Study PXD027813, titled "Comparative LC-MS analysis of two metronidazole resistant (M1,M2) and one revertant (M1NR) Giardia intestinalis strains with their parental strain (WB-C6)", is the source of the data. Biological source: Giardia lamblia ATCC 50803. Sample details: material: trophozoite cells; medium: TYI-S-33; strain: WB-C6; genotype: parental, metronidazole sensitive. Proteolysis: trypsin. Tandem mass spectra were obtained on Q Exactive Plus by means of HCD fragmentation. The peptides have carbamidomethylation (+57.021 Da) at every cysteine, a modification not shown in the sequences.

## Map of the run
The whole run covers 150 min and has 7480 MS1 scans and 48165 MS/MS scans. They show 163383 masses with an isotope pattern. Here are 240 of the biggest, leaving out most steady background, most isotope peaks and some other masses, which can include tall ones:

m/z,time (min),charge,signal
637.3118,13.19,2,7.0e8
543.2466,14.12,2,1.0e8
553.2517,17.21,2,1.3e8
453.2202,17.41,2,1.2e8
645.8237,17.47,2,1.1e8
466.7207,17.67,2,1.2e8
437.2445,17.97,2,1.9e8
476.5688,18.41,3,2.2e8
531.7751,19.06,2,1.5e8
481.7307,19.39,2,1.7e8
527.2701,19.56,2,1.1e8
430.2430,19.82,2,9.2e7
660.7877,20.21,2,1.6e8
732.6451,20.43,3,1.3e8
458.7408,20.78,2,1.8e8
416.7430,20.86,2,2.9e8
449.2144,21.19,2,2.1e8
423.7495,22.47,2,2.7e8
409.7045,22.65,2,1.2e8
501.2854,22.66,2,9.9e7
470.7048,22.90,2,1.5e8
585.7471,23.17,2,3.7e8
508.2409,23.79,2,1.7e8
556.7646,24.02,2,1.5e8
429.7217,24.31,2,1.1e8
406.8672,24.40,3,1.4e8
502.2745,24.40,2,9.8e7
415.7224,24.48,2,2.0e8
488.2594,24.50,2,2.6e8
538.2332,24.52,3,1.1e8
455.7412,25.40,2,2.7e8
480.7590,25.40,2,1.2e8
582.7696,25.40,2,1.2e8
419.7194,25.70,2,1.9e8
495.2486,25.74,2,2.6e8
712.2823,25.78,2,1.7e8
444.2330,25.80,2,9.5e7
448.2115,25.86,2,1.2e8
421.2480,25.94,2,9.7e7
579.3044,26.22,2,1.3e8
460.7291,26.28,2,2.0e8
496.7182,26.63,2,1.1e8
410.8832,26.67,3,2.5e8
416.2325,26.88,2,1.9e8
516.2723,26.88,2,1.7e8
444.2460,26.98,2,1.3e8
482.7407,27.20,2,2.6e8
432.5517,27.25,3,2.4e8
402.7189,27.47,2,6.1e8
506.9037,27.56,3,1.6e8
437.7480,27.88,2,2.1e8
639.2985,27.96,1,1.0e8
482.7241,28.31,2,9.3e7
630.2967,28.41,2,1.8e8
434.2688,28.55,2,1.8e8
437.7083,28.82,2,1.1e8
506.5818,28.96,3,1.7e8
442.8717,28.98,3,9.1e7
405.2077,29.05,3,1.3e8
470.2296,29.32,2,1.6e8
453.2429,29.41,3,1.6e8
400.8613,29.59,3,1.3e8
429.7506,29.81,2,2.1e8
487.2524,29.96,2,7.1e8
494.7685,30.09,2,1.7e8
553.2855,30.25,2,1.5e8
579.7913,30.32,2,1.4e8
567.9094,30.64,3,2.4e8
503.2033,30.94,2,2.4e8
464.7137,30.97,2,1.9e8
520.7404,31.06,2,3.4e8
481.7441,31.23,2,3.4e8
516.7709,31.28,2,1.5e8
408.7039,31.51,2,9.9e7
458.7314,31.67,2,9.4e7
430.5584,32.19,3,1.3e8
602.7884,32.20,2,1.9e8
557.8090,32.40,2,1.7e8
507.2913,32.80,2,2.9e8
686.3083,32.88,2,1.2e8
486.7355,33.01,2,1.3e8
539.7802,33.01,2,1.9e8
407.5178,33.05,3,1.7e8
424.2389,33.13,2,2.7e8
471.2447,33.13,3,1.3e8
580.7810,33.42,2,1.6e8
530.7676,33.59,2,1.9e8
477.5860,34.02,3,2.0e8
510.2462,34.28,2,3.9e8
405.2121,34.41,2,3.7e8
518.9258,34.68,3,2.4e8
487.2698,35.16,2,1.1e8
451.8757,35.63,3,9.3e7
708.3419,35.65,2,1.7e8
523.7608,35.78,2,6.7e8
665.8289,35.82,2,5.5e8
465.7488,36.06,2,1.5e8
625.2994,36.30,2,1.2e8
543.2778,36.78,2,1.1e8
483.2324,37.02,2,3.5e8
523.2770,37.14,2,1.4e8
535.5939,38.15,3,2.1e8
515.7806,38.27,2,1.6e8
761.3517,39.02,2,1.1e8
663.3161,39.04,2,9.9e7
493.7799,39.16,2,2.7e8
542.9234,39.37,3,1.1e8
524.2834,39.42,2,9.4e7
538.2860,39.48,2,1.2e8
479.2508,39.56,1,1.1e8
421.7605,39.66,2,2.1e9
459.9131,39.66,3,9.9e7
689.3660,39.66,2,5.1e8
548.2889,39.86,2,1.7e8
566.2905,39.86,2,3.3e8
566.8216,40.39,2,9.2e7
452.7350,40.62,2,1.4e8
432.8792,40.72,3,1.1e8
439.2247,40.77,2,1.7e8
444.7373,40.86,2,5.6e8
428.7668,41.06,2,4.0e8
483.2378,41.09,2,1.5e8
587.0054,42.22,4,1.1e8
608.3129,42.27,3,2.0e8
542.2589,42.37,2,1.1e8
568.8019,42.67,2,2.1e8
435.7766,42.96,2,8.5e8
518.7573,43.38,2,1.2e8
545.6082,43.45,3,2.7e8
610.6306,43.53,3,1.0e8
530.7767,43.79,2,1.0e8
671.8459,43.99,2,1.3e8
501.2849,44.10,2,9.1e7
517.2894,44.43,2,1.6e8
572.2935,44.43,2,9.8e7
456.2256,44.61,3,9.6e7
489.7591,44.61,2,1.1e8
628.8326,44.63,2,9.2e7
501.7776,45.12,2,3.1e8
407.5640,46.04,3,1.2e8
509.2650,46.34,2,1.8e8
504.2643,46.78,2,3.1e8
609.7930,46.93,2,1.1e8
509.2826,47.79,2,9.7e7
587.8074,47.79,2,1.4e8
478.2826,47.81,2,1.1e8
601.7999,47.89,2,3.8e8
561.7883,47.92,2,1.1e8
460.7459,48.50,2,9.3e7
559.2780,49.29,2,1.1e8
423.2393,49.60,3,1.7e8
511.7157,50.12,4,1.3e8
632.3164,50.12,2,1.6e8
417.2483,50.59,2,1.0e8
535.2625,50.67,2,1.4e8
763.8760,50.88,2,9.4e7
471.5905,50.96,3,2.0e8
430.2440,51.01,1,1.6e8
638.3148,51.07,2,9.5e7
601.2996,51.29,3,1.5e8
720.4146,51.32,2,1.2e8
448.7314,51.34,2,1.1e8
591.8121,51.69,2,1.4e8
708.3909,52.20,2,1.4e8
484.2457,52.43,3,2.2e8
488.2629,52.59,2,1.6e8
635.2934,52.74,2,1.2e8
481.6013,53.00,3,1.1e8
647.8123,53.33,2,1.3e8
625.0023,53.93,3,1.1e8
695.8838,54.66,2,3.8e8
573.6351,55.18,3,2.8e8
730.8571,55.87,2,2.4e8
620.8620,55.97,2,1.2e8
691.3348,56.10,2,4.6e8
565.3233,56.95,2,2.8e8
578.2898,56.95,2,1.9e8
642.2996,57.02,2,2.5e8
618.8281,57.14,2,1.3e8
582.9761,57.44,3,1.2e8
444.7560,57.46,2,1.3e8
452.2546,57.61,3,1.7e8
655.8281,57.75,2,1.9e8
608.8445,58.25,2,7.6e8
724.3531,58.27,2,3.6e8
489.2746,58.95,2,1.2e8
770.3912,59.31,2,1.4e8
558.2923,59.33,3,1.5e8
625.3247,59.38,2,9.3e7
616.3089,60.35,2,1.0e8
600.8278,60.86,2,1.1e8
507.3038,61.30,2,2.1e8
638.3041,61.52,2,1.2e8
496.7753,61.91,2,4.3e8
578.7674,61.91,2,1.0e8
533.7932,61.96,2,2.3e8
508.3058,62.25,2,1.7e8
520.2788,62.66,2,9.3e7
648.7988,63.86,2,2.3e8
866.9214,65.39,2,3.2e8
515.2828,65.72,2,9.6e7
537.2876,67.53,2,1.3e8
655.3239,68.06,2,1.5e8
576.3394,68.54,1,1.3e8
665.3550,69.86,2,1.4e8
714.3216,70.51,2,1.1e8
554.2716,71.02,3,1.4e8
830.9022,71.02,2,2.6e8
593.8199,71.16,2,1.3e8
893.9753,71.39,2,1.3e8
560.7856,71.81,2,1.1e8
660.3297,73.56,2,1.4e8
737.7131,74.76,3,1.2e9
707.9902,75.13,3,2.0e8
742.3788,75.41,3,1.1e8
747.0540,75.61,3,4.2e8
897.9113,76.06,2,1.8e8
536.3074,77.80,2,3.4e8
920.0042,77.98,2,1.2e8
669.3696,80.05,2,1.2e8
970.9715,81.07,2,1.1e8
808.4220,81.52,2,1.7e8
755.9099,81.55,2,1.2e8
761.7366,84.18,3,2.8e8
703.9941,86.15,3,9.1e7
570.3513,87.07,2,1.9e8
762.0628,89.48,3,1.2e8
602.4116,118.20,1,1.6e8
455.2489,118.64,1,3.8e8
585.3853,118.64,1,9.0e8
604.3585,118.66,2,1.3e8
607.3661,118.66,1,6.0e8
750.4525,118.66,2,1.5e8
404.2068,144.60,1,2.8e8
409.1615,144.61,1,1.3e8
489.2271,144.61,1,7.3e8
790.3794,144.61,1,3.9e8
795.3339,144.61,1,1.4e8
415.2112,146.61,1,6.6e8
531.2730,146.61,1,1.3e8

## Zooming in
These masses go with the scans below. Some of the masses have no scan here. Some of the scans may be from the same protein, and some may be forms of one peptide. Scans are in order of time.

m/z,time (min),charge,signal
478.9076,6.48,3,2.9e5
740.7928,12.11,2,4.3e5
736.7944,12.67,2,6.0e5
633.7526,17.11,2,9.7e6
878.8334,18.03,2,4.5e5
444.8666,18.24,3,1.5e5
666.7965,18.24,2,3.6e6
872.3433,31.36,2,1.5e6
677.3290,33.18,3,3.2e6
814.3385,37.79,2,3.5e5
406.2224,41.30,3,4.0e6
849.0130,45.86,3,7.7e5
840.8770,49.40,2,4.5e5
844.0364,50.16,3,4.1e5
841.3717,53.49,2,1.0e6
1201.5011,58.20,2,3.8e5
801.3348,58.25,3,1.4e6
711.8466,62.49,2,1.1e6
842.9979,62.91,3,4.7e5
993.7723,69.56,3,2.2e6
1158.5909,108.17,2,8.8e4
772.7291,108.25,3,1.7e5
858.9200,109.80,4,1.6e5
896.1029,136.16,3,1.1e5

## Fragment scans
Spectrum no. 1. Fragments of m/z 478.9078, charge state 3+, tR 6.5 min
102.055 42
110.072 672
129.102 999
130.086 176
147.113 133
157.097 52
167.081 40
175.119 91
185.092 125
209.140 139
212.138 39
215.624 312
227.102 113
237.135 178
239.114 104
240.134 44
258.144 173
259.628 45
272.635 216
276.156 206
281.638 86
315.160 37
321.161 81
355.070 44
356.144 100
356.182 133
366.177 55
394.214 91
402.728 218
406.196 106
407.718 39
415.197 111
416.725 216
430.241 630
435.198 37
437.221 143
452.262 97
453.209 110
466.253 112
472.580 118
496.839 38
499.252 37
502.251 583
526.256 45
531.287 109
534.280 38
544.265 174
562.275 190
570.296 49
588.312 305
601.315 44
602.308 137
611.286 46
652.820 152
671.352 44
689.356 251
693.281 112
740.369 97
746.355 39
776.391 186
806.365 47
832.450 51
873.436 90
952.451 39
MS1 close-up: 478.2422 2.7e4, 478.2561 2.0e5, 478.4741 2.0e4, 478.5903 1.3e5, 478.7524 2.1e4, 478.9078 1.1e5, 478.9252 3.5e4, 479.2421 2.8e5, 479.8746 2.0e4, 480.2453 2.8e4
Fragment matches: Imm-H = 110.072 | SP-CO internal = 157.097 | SP-H2O internal = 167.081 | y(1) = 175.119 | SP internal = 185.092 | a(2) = 209.140 | y(4)++ = 215.624 | b(2) = 237.135 | HT internal = 239.114 | b(5)-H2O++ = 272.635 | b(5)++ = 281.638 | b(6)-H2O++ = 321.161 | b(3)-H2O = 356.182 | b(8)-H2O++ = 415.197 | y(4) = 430.241 | y(9)++ = 437.221 | y(5) = 531.287 | a(5) = 534.280 | b(5)-H2O = 544.265 | b(5) = 562.275 | y(6)-H2O = 570.296 | y(6) = 588.312 | y(7)-H2O = 671.352 | y(7) = 689.356 | b(7) = 746.355 | y(8) = 776.391 | y(9) = 873.436
Call: HVHTSPSTGTPGTR (almost certain, 99%)
Source protein: Uncharacterized protein (GL50803_0061593, A0A644EYF0)

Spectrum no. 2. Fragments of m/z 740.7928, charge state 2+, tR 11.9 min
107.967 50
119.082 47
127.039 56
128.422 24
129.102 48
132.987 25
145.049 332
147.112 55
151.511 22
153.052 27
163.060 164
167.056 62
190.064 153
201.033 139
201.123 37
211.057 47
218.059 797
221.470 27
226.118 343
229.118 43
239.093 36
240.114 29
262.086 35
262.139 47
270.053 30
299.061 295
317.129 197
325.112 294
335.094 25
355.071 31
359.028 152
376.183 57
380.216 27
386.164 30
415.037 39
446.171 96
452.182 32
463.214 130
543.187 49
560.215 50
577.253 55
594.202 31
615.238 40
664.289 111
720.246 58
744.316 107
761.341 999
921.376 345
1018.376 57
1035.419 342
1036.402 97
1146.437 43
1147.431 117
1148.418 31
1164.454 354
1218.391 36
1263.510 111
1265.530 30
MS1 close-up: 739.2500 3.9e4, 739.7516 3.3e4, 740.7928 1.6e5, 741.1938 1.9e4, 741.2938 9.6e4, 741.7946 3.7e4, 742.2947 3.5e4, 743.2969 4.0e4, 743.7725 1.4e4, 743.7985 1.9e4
Fragment matches: y(1)-H2O = 129.102 | y(1) = 147.112 | a(2) = 190.064 | VE-CO internal = 201.123 | b(2) = 218.059 | VE internal = 229.118 | y(2) = 262.139 | b(3) = 317.129 | y(3) = 376.183 | PSNS internal = 386.164 | b(4) = 446.171 | y(8)-H2O++ = 452.182 | y(4) = 463.214 | b(5)-NH3 = 543.187 | b(5) = 560.215 | y(5) = 577.253 | PSNSND internal = 615.238 | y(6) = 664.289 | b(6) = 720.246 | y(7)-NH3 = 744.316 | y(7) = 761.341 | y(8) = 921.376 | b(9) = 1018.376 | y(9) = 1035.419 | y(10)-H2O = 1146.437 | y(10)-NH3 = 1147.431 | y(10) = 1164.454 | y(11) = 1263.510
Call: GCVENCPSNSNDK (almost certain, 99%)
Source protein: VSP with INR (GL50803_00101074, E2RU43)

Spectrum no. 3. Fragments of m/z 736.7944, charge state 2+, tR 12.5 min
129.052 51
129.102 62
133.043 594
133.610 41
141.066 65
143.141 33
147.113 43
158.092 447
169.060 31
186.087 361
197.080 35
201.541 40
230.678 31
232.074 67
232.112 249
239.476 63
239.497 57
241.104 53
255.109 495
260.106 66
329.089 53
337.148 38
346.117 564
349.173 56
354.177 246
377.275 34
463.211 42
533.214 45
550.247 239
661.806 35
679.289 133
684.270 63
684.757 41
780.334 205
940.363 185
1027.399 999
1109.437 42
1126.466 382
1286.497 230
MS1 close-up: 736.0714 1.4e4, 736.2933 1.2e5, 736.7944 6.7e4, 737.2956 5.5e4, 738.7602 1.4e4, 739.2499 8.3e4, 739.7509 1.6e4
Fragment matches: y(1)-H2O = 129.102 | Imm-C(cam) = 133.043 | y(1) = 147.113 | a(2) = 158.092 | b(2)-NH3 = 169.060 | b(2) = 186.087 | AC internal = 232.074 | CV-CO internal = 232.112 | CV internal = 260.106 | b(3)-NH3 = 329.089 | b(3) = 346.117 | y(3) = 349.173 | y(4) = 463.211 | y(5)-NH3 = 533.214 | y(5) = 550.247 | y(6) = 679.289 | y(7) = 780.334 | y(8) = 940.363 | y(9) = 1027.399 | y(10)-NH3 = 1109.437 | y(10) = 1126.466 | y(11) = 1286.497
Call: NACVSCTESNSDK picked at isotope +1 (almost certain, 99%)
Source protein: VSP with INR (GL50803_00101074, E2RU43)

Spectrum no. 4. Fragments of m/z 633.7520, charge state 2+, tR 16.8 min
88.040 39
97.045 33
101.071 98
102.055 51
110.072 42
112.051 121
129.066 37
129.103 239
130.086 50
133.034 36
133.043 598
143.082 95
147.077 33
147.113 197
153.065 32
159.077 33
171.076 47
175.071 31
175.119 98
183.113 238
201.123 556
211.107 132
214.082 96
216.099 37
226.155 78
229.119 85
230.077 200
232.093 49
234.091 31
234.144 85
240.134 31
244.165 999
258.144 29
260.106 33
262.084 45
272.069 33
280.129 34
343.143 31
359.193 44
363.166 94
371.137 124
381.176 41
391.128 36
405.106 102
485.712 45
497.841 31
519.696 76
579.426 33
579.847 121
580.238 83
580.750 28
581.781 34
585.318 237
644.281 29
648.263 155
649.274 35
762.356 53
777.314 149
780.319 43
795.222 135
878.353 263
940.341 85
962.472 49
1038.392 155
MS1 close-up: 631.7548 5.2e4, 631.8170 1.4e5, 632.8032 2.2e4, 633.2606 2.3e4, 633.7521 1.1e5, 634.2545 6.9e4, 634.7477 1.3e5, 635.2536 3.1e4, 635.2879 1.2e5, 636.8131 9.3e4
Fragment matches: Imm-D = 88.040 | a(1) = 102.055 | y(1)-H2O = 129.103 | y(1)-NH3 = 130.086 | Imm-C(cam) = 133.043 | y(1) = 147.113 | a(2) = 201.123 | b(2)-H2O = 211.107 | y(2)-H2O = 226.155 | b(2) = 229.119 | CT-CO internal = 234.091 | y(2) = 244.165 | VC internal = 260.106 | CT internal = 262.084 | y(3) = 359.193 | b(3)-H2O = 371.137 | CTE internal = 391.128 | CED internal = 405.106 | y(8)++ = 519.696 | y(5) = 648.263 | y(6) = 777.314 | y(7) = 878.353 | y(8) = 1038.392
Call: EVCTECEDPK (almost certain, 99%)
Source protein: VSP with INR (GL50803_00101074, E2RU43)

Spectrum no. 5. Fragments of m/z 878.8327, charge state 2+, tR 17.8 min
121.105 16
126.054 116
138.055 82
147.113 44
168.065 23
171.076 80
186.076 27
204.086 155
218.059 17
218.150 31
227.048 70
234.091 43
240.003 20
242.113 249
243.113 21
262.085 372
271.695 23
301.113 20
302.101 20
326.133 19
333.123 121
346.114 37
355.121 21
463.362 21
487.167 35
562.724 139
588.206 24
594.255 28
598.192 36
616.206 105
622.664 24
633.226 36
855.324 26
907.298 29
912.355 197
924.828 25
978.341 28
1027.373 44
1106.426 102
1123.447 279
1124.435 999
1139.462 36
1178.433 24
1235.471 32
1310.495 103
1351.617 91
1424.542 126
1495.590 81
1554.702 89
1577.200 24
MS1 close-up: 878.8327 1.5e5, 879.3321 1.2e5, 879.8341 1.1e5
Fragment matches: y(1) = 147.113 | GC internal = 218.059 | y(2) = 218.150 | a(2) = 234.091 | b(2) = 262.085 | NGE internal = 301.113 | b(3) = 333.123 | y(10)++ = 562.724 | y(5) = 594.255 | b(6)-NH3 = 616.206 | b(6) = 633.226 | y(7) = 855.324 | y(8) = 912.355 | y(9) = 1027.373 | y(10)-H2O = 1106.426 | y(10) = 1124.435 | y(11)-H2O = 1235.471 | y(12) = 1310.495 | y(13) = 1424.542 | y(14) = 1495.590
Call: TCANGEPN[Deamidated]GCTSCEAK (almost certain, 99%)
Source protein: VSP with INR (GL50803_00101074, E2RU43)

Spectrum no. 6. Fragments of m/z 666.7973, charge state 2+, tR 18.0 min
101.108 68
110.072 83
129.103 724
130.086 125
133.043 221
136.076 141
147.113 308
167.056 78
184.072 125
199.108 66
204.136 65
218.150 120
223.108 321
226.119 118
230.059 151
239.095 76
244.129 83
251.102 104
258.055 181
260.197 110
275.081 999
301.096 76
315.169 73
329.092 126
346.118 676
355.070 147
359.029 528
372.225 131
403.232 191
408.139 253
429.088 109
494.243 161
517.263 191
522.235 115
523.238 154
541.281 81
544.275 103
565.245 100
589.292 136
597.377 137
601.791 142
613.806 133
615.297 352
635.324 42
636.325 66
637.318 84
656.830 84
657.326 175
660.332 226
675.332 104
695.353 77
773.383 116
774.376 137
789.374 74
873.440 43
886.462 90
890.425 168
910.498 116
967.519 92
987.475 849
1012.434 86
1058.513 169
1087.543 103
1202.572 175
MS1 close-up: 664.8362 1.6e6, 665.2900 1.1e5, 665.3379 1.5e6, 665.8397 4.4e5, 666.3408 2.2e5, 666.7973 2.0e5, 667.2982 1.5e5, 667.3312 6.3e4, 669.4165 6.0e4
Fragment matches: Imm-K = 101.108 | y(1)-H2O = 129.103 | y(1)-NH3 = 130.086 | a(1) = 133.043 | y(1) = 147.113 | PT internal = 199.108 | y(2) = 218.150 | b(2)-NH3 = 258.055 | b(2) = 275.081 | y(3)-NH3 = 315.169 | b(3)-NH3 = 329.092 | b(3) = 346.118 | y(4) = 403.232 | y(10)++ = 494.243 | y(6) = 589.292 | y(7) = 660.332 | y(8) = 789.374 | y(9) = 890.425 | y(10) = 987.475 | y(11) = 1058.513
Call: CNAPTEAADANAK (almost certain, 99%)
Source protein: VSP with INR (GL50803_00101074, E2RU43)

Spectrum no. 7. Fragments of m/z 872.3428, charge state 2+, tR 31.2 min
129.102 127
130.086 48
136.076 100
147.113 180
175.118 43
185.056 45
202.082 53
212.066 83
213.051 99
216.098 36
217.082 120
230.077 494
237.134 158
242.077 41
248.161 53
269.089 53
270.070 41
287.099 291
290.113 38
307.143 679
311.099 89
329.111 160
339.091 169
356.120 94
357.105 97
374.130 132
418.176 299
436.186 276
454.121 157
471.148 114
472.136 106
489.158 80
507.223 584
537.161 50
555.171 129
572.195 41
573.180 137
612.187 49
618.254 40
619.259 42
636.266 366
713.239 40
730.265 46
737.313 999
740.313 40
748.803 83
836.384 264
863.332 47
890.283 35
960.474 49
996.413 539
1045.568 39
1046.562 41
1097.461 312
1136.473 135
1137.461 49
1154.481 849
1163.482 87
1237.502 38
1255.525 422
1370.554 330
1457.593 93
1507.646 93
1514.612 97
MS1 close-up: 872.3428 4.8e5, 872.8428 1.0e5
Fragment matches: y(1)-H2O = 129.102 | y(1)-NH3 = 130.086 | y(1) = 147.113 | a(2) = 202.082 | b(2)-H2O = 212.066 | b(2)-NH3 = 213.051 | DT internal = 217.082 | b(2) = 230.077 | b(3)-H2O = 269.089 | b(3)-NH3 = 270.070 | b(3) = 287.099 | y(2) = 307.143 | b(4)-H2O = 356.120 | b(4)-NH3 = 357.105 | b(4) = 374.130 | y(3)-H2O = 418.176 | y(3) = 436.186 | b(5)-H2O = 471.148 | b(5) = 489.158 | y(4) = 507.223 | b(6)-H2O = 572.195 | b(6)-NH3 = 573.180 | y(5)-H2O = 618.254 | y(11)-H2O++ = 619.259 | y(5) = 636.266 | b(8)-H2O = 730.265 | y(6) = 737.313 | y(14)-H2O++ = 748.803 | y(7) = 836.384 | prec-H2O++ = 863.332 | y(8) = 996.413 | y(9) = 1097.461 | y(10)-H2O = 1136.473 | y(10)-NH3 = 1137.461 | y(10) = 1154.481 | y(11) = 1255.525 | y(12) = 1370.554 | y(13) = 1457.593 | y(14) = 1514.612
Call: DNGSDTGTCVTEAECK (almost certain, 99%)
Source protein: VSP with INR (GL50803_00101074, E2RU43)

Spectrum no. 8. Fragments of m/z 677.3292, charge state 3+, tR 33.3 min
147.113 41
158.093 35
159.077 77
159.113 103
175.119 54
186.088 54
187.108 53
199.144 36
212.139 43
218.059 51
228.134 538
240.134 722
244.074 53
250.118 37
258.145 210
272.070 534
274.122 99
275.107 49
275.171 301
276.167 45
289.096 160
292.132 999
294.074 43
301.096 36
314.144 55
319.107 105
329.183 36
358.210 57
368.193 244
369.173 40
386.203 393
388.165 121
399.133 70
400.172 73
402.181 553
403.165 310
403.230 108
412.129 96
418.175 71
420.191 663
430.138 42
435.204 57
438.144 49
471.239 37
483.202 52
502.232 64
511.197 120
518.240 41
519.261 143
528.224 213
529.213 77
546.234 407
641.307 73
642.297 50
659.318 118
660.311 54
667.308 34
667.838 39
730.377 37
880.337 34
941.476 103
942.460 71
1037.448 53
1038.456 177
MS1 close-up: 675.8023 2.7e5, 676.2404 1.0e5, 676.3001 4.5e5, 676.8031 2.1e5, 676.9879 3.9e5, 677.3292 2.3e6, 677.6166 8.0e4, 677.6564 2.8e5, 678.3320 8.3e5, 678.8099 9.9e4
Fragment matches: nothing assigned
Call: none found

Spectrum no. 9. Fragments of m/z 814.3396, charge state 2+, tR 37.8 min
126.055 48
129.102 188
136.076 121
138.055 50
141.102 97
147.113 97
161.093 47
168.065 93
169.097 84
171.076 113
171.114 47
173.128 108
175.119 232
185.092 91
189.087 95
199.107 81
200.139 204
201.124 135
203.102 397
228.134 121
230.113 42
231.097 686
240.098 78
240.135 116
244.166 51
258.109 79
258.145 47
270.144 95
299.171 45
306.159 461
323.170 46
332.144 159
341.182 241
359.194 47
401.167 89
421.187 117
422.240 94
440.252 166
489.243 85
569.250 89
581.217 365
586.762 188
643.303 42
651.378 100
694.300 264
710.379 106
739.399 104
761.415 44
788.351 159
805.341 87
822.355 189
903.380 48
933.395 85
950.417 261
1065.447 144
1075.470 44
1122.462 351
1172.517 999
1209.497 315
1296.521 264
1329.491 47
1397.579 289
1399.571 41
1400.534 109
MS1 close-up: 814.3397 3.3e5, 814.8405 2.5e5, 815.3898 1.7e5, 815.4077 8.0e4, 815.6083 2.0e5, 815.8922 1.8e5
Fragment matches: TS-CO internal = 161.093 | TS-H2O internal = 171.076 | y(1) = 175.119 | TS internal = 189.087 | a(2) = 203.102 | b(2) = 231.097 | y(2) = 306.159 | b(3) = 332.144 | b(4)-H2O = 401.167 | y(3) = 421.187 | y(4) = 581.217 | y(5) = 694.300 | prec-H2O++ = 805.341 | y(6) = 822.355 | y(7)-NH3 = 933.395 | y(7) = 950.417 | y(8) = 1065.447 | y(9) = 1122.462 | y(10) = 1209.497 | y(11) = 1296.521 | y(12) = 1397.579
Call: TETSSGDQQLCDMR (almost certain, 99%)
Source protein: Uncharacterized protein (GL50803_0032730, A8BIX7)

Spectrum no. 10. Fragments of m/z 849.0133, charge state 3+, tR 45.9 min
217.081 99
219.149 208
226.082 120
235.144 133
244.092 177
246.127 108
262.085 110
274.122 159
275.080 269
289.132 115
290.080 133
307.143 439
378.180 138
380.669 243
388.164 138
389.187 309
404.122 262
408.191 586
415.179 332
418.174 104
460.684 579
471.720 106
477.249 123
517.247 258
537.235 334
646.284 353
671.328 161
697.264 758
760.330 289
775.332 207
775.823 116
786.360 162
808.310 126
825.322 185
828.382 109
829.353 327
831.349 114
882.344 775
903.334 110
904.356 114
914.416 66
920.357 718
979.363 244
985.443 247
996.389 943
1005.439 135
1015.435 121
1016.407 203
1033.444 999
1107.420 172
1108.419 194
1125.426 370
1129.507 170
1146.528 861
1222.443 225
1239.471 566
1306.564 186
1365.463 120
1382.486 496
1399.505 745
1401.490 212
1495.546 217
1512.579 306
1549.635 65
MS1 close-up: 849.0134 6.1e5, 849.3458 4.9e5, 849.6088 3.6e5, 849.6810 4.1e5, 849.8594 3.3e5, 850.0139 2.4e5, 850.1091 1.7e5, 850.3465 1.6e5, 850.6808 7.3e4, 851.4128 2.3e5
Fragment matches: EN-H2O internal = 226.082 | EN internal = 244.092 | CL-CO internal = 246.127 | TC internal = 262.085 | CL internal = 274.122 | NC internal = 275.080 | b(2) = 289.132 | CE internal = 290.080 | y(2) = 307.143 | b(6)++ = 380.669 | NCL internal = 388.164 | ENC internal = 404.122 | y(3) = 408.191 | b(3) = 418.174 | b(7)++ = 460.684 | b(4) = 517.247 | y(4) = 537.235 | b(5) = 646.284 | y(5) = 697.264 | b(6) = 760.330 | b(12)++ = 775.332 | y(6) = 825.322 | y(7) = 882.344 | b(7)-NH3 = 903.334 | b(7) = 920.357 | y(8)-NH3 = 979.363 | y(8) = 996.389 | b(8)-H2O = 1015.435 | b(8)-NH3 = 1016.407 | b(8) = 1033.444 | y(9)-H2O = 1107.420 | y(9)-H2O isotope = 1108.419 | y(9) = 1125.426 | b(9)-NH3 = 1129.507 | b(9) = 1146.528 | y(10)-NH3 = 1222.443 | y(10) = 1239.471 | b(10) = 1306.564 | y(11)-NH3 = 1382.486 | y(11) = 1399.505 | y(12)-NH3 = 1495.546 | y(12) = 1512.579 | b(12) = 1549.635
Call: KCEVENCLLCNENGQCETCK (almost certain, 99%)
Source protein: VSP with INR (GL50803_00101074, E2RU43)

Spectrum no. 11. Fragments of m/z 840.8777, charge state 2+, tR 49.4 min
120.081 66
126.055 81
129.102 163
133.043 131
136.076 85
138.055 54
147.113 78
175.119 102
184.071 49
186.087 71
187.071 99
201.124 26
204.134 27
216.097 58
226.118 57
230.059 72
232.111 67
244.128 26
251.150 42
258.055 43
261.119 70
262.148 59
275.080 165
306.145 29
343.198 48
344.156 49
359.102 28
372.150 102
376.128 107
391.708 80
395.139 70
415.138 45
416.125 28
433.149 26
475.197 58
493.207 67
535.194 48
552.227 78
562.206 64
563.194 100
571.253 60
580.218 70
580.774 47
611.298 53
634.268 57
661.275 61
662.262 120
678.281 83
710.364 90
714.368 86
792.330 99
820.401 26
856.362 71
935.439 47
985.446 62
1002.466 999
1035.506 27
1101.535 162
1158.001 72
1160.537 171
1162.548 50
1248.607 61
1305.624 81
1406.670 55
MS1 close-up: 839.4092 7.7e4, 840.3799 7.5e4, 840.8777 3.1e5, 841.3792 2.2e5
Fragment matches: Imm-F = 120.081 | y(1)-H2O = 129.102 | a(1) = 133.043 | y(1) = 147.113 | GQ internal = 186.087 | AD internal = 187.071 | NT internal = 216.097 | y(2)-H2O = 244.128 | b(2)-NH3 = 258.055 | b(2) = 275.080 | TGF internal = 306.145 | b(3)-NH3 = 359.102 | b(3) = 376.128 | b(4)-H2O = 415.138 | b(4)-NH3 = 416.125 | b(4) = 433.149 | y(4)-H2O = 475.197 | y(4) = 493.207 | a(5) = 552.227 | b(5)-H2O = 562.206 | b(5)-NH3 = 563.194 | b(5) = 580.218 | b(6)-H2O = 661.275 | b(6)-NH3 = 662.262 | y(6) = 678.281 | y(7) = 792.330 | b(9)-H2O = 985.446 | y(9) = 1002.466 | y(10) = 1101.535 | y(11) = 1248.607 | y(12) = 1305.624 | y(13) = 1406.670
Call: CNTGFVPINGQCADK (almost certain, 99%)
Source protein: VSP with INR (GL50803_00101074, E2RU43)

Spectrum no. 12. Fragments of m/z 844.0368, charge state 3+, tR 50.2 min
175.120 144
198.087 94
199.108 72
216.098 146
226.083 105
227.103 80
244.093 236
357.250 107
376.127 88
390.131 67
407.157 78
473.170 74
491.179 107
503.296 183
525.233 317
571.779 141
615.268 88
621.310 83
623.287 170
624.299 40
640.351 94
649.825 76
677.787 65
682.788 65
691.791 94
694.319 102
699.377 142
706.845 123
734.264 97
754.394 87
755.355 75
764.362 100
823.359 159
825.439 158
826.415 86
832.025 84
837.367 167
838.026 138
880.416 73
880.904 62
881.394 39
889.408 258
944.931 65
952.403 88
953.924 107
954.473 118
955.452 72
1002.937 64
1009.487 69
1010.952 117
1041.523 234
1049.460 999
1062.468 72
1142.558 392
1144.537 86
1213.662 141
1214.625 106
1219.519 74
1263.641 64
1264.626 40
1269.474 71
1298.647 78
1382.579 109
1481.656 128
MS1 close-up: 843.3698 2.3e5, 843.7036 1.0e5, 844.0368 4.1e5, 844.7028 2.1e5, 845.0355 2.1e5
Fragment matches: GTG-H2O internal = 198.087 | GTG internal = 216.098 | GTGC internal = 376.127 | y(10)++ = 525.233 | y(6) = 623.287 | b(12)-H2O++ = 682.788 | b(12)++ = 691.791 | y(7) = 694.319 | y(8) = 823.359 | prec-H2O+++ = 838.026 | y(9) = 952.403 | y(10) = 1049.460 | b(11) = 1219.519 | b(12) = 1382.579 | b(13) = 1481.656
Call: KTPGTCECVEGYVPEEAGTGCTK (highly likely, 90%)
Source protein: VSP with INR (GL50803_00101074, E2RU43)

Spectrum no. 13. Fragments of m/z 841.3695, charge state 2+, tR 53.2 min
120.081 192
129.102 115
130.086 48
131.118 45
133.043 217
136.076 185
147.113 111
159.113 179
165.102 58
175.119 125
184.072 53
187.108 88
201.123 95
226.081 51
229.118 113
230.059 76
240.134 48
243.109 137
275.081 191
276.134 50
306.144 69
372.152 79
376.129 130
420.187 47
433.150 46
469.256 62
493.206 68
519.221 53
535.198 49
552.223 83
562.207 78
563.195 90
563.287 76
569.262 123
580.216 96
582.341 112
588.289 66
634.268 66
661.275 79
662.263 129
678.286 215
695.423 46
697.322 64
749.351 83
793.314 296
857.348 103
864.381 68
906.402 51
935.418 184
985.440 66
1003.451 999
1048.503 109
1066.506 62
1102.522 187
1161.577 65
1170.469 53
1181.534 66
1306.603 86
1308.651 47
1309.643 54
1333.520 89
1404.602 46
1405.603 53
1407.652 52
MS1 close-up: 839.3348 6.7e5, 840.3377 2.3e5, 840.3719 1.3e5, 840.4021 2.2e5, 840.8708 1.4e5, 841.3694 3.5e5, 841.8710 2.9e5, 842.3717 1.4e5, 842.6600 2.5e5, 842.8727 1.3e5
Relative to scan 11, this peptide measures about 0.98 Da heavier. Shared peaks include scan 11's b(2), b(3), b(4), b(5), y(1), y(4) and y(6). Shifted by that mass: that scan's y(7) to 793.314, y(9) to 1003.451, y(10) to 1102.522, y(12) to 1306.603, y(13) to 1407.652.
Fragment matches: Imm-F = 120.081 | y(1)-H2O = 129.102 | y(1)-NH3 = 130.086 | a(1) = 133.043 | y(1) = 147.113 | IN[Deamidated]-CO internal = 201.123 | IN[Deamidated] internal = 229.118 | b(2) = 275.081 | TGF internal = 306.144 | b(3) = 376.129 | NTGF internal = 420.187 | b(4) = 433.150 | y(4) = 493.206 | a(5) = 552.223 | b(5)-H2O = 562.207 | b(5)-NH3 = 563.195 | b(5) = 580.216 | b(6)-H2O = 661.275 | b(6)-NH3 = 662.263 | y(6) = 678.286 | y(7) = 793.314 | y(8) = 906.402 | y(9)-H2O = 985.440 | y(9) = 1003.451 | y(10) = 1102.522 | y(12) = 1306.603 | y(13) = 1407.652
Call: CNTGFVPIN[Deamidated]GQCADK (almost certain, 99%)
Source protein: VSP with INR (GL50803_00101074, E2RU43)

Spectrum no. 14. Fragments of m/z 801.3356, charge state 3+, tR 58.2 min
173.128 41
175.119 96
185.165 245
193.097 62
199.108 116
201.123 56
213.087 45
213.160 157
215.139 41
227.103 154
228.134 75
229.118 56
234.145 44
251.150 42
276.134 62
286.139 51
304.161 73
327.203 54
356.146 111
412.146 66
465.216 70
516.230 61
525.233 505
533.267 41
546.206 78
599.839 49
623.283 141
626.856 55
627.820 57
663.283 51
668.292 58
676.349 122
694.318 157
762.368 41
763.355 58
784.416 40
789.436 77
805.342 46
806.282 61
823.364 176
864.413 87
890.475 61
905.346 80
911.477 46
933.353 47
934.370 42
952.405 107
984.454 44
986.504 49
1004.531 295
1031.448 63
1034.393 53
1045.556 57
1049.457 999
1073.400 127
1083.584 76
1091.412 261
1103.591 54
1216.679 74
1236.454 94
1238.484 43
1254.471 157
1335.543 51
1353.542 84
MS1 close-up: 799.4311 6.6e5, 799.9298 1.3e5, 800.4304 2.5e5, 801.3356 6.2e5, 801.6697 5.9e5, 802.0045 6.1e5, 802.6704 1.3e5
Compared with scan 12, this peptide measures about 128.10 Da lighter. Recurring here: scan 12's y(6), y(7), y(8), y(9), y(10) and y(10)++. Moved by the same mass: that scan's b(11) to 1091.412 (b(10) here), b(12) to 1254.471 (b(11) here), b(13) to 1353.542 (b(12) here).
Fragment matches: b(2) = 199.108 | VE-CO internal = 201.123 | PE internal = 227.103 | a(3) = 228.134 | VE internal = 229.118 | VEG internal = 286.139 | PEE internal = 356.146 | y(4) = 465.216 | y(10)-H2O++ = 516.230 | y(10)++ = 525.233 | y(6) = 623.283 | y(7) = 694.318 | b(7) = 806.282 | y(8) = 823.364 | b(8) = 905.346 | y(9) = 952.405 | y(10)-H2O = 1031.448 | b(9) = 1034.393 | y(10) = 1049.457 | b(10)-H2O = 1073.400 | b(10) = 1091.412 | b(11)-H2O = 1236.454 | b(11) = 1254.471 | b(12)-H2O = 1335.543 | b(12) = 1353.542
Call: TPGTCECVEGYVPEEAGTGCTK (almost certain, 99%)
Source protein: VSP with INR (GL50803_00101074, E2RU43)

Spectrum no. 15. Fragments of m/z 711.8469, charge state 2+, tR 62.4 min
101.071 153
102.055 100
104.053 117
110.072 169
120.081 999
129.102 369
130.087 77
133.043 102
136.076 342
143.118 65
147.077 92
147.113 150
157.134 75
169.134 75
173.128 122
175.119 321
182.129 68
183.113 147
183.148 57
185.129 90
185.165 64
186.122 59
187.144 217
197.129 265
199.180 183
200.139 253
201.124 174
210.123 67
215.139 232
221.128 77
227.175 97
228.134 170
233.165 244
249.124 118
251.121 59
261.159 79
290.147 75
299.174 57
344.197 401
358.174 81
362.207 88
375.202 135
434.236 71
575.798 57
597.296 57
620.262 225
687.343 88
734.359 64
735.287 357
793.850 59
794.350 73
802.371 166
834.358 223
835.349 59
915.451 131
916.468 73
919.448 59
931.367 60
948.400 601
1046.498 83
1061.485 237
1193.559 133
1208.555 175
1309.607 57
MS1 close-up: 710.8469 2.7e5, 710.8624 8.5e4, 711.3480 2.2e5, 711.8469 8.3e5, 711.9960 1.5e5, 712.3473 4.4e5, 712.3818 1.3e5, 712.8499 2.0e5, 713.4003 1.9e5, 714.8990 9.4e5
Fragment matches: Imm-E = 102.055 | Imm-F = 120.081 | y(1) = 175.119 | a(2) = 187.144 | b(2)-H2O = 197.129 | b(2) = 215.139 | TF-CO internal = 221.128 | FI-CO internal = 233.165 | TF internal = 249.124 | FI internal = 261.159 | y(2) = 290.147 | b(3)-H2O = 344.197 | b(3) = 362.207 | y(5) = 620.262 | y(6) = 735.287 | y(7) = 834.358 | y(8)-NH3 = 931.367 | y(8) = 948.400 | y(9) = 1061.485 | y(10) = 1208.555 | y(11) = 1309.607
Call: ITFINVDSNEDR (almost certain, 99%)
Source protein: Uncharacterized protein (GL50803_0032730, A8BIX7)
Likely interfering peptide: QVFMIDTAENPR [z=2] - b(2) = 228.134 | b(3) = 375.202 | y(6) = 687.343 | b(6) = 734.359 | y(7) = 802.371 | y(8) = 915.451 | y(9) = 1046.498 | y(10) = 1193.559

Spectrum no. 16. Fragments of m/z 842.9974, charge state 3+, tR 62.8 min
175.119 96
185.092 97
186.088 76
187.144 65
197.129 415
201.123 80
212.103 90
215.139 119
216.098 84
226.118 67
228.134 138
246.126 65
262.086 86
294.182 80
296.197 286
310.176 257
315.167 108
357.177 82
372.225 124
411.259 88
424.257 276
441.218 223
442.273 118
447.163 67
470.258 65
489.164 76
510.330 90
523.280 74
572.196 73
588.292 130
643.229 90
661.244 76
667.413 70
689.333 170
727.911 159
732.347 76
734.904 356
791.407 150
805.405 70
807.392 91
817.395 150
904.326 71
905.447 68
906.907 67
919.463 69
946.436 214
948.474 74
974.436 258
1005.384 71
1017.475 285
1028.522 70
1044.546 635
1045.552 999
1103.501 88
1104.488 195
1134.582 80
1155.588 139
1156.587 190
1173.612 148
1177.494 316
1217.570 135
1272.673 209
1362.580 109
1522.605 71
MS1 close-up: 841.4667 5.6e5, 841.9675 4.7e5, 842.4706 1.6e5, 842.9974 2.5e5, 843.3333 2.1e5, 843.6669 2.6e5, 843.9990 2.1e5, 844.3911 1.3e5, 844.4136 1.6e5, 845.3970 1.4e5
Fragment matches: y(2) = 310.176 | y(3) = 441.218 | b(6) = 489.164 | b(7)-H2O = 572.196 | y(4) = 588.292 | b(8)-H2O = 643.229 | b(8) = 661.244 | y(5) = 689.333 | y(6) = 817.395 | b(10) = 904.326 | y(7) = 946.436 | b(11) = 1005.384 | y(8) = 1017.475 | y(9) = 1177.494 | y(11) = 1362.580 | y(12) = 1522.605
Call: DGSGGDTADQTCGQCAEQTFMYK (almost certain, 99%)
Source protein: VSP with INR (GL50803_00101074, E2RU43)

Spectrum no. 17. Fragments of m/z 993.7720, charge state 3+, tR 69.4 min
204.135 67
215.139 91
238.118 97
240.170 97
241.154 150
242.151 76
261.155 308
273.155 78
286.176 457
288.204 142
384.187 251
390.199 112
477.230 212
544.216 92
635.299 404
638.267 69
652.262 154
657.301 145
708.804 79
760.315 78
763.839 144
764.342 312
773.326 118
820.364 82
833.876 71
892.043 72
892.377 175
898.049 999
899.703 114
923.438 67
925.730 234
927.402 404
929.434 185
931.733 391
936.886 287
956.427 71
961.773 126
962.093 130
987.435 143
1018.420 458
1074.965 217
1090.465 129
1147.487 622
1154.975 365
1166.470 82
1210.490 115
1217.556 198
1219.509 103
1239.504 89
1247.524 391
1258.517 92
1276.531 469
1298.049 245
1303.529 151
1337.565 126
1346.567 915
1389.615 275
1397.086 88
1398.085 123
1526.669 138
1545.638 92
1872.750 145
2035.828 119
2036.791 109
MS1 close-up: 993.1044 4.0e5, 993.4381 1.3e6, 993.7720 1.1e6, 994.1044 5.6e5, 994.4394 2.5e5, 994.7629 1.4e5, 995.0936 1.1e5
Fragment matches: y(2) = 204.135 | LT internal = 215.139 | y(3) = 261.155 | b(3) = 286.176 | PTGQ internal = 384.187 | y(4) = 390.199 | y(5) = 477.230 | PTGQC internal = 544.216 | y(7) = 635.299 | PTGQCI internal = 657.301 | y(14)++ = 763.839 | y(8) = 764.342 | y(24)+++ = 898.049 | y(9) = 927.402 | y(25)+++ = 931.733 | y(17)++ = 936.886 | prec-NH3+++ = 987.435 | y(18)++ = 1018.420 | y(19)++ = 1074.965 | y(10) = 1090.465 | y(11) = 1147.487 | y(20)++ = 1154.975 | y(21)-NH3++ = 1210.490 | y(22)++ = 1247.524 | y(12)-H2O = 1258.517 | y(12) = 1276.531 | y(23)++ = 1298.049 | y(24)-H2O++ = 1337.565 | y(24)++ = 1346.567 | y(13) = 1389.615 | y(25)++ = 1397.086 | y(14) = 1526.669 | y(17) = 1872.750 | y(18) = 2035.828
Call: ALTPTGQCIYGCEHLEGYYEGTSEGGK picked at isotope +2 (almost certain, 99%)
Source protein: VSP with INR (GL50803_00101074, E2RU43)

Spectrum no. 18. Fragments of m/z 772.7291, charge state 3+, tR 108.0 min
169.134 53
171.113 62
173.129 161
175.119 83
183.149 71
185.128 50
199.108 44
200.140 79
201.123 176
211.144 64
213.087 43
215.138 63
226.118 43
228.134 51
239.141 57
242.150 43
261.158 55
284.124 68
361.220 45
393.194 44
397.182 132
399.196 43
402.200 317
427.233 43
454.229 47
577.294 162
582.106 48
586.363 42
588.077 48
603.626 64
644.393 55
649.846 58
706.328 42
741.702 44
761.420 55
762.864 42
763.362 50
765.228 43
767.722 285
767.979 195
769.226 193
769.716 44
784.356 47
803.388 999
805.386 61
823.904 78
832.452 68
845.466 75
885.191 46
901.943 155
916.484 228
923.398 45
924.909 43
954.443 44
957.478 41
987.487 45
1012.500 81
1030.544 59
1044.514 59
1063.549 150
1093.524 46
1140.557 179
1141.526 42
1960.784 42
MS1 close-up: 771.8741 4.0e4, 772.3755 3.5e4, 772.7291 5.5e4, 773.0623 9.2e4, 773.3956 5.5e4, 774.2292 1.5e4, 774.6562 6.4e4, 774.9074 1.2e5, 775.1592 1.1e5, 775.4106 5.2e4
Fragment matches: a(2) = 173.129 | y(1) = 175.119 | PI-CO internal = 183.149 | b(2) = 201.123 | PI internal = 211.144 | DP internal = 213.087 | IQ internal = 242.150 | LF internal = 261.158 | y(3) = 361.220 | y(7)-H2O++ = 393.194 | y(7)++ = 402.200 | b(5)-H2O = 454.229 | y(5) = 577.294 | y(6) = 706.328 | b(8)-H2O = 784.356 | y(7) = 803.388 | y(8) = 916.484 | b(10) = 1012.500 | y(9) = 1063.549 | b(11) = 1140.557
Call: SLVDGSQDPIQLFIPETDVSR (almost certain, 99%)
Source protein: Uncharacterized protein (GL50803_0032730, A8BIX7)

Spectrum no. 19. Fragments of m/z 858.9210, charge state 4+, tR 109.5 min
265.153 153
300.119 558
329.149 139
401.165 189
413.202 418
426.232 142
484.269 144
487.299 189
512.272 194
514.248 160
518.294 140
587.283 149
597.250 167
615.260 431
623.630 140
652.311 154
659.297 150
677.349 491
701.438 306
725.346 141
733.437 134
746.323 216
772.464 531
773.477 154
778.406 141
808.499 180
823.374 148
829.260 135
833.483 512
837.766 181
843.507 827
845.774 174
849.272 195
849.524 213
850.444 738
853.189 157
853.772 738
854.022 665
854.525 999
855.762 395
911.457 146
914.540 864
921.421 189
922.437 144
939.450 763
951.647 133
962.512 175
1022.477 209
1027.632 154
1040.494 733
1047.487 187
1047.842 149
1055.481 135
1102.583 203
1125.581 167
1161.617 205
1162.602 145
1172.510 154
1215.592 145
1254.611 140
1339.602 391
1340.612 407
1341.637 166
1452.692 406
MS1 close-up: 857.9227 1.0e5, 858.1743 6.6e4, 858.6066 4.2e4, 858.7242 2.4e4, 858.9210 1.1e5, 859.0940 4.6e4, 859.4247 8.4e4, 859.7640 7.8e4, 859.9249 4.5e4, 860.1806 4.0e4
Fragment matches: nothing assigned
Call: no confident match

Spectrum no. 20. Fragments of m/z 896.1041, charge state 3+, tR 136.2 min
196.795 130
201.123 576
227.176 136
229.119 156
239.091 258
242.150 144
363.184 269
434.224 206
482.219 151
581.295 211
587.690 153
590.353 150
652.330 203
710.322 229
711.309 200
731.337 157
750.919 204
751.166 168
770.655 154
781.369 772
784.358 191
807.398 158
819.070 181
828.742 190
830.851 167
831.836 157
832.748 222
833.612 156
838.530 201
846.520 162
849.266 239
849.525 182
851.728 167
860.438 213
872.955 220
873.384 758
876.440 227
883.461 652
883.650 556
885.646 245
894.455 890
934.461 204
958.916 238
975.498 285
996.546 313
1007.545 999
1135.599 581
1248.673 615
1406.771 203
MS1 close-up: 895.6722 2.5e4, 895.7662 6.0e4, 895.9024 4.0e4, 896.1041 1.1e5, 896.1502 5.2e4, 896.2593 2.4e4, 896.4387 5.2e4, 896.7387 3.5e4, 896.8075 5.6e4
Fragment matches: nothing assigned
Call: no peptide assigned

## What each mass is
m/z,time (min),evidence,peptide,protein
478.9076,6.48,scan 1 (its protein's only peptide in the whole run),HVHTSPSTGTPGTR,Uncharacterized protein (A0A644EYF0) (rests on one peptide)
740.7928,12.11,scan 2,GCVENCPSNSNDK,VSP with INR (E2RU43)
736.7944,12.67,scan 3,NACVSCTESNSDK picked at isotope +1,VSP with INR (E2RU43)
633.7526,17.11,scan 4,EVCTECEDPK,VSP with INR (E2RU43)
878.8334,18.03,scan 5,TCANGEPN[Deamidated]GCTSCEAK,VSP with INR (E2RU43)
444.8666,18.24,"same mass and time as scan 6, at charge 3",CNAPTEAADANAK,VSP with INR (E2RU43)
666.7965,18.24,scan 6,CNAPTEAADANAK,VSP with INR (E2RU43)
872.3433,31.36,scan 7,DNGSDTGTCVTEAECK,VSP with INR (E2RU43)
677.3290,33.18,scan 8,unknown,-
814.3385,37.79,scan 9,TETSSGDQQLCDMR,Uncharacterized protein (A8BIX7)
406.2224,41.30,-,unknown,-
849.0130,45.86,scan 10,KCEVENCLLCNENGQCETCK,VSP with INR (E2RU43)
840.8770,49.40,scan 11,CNTGFVPINGQCADK,VSP with INR (E2RU43)
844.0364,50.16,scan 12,KTPGTCECVEGYVPEEAGTGCTK,VSP with INR (E2RU43)
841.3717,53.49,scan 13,CNTGFVPIN[Deamidated]GQCADK,VSP with INR (E2RU43)
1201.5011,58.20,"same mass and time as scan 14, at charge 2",TPGTCECVEGYVPEEAGTGCTK,VSP with INR (E2RU43)
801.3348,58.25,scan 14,TPGTCECVEGYVPEEAGTGCTK,VSP with INR (E2RU43)
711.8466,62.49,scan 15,ITFINVDSNEDR,Uncharacterized protein (A8BIX7)
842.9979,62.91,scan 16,DGSGGDTADQTCGQCAEQTFMYK,VSP with INR (E2RU43)
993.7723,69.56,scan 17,ALTPTGQCIYGCEHLEGYYEGTSEGGK picked at isotope +2,VSP with INR (E2RU43)
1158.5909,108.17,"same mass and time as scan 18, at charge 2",SLVDGSQDPIQLFIPETDVSR,Uncharacterized protein (A8BIX7)
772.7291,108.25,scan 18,SLVDGSQDPIQLFIPETDVSR,Uncharacterized protein (A8BIX7)
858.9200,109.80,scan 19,unknown,-
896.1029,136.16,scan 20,unknown,-

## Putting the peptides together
- Scans 2, 3, 4, 5, 6, 7, 10, 11, 12, 13, 14, 16 and 17: 12 peptides of VSP with INR (GL50803_00101074, E2RU43). These scans cover residues 53-67, 76-98, 167-179, 254-269, 323-358, 383-419, 424-443, 462-477 and 657-669 of its 739 residues.
- Scans 9, 15 and 18: 3 peptides of Uncharacterized protein (GL50803_0032730, A8BIX7). These scans cover residues 41-54, 111-122 and 184-204 of its 1675 residues.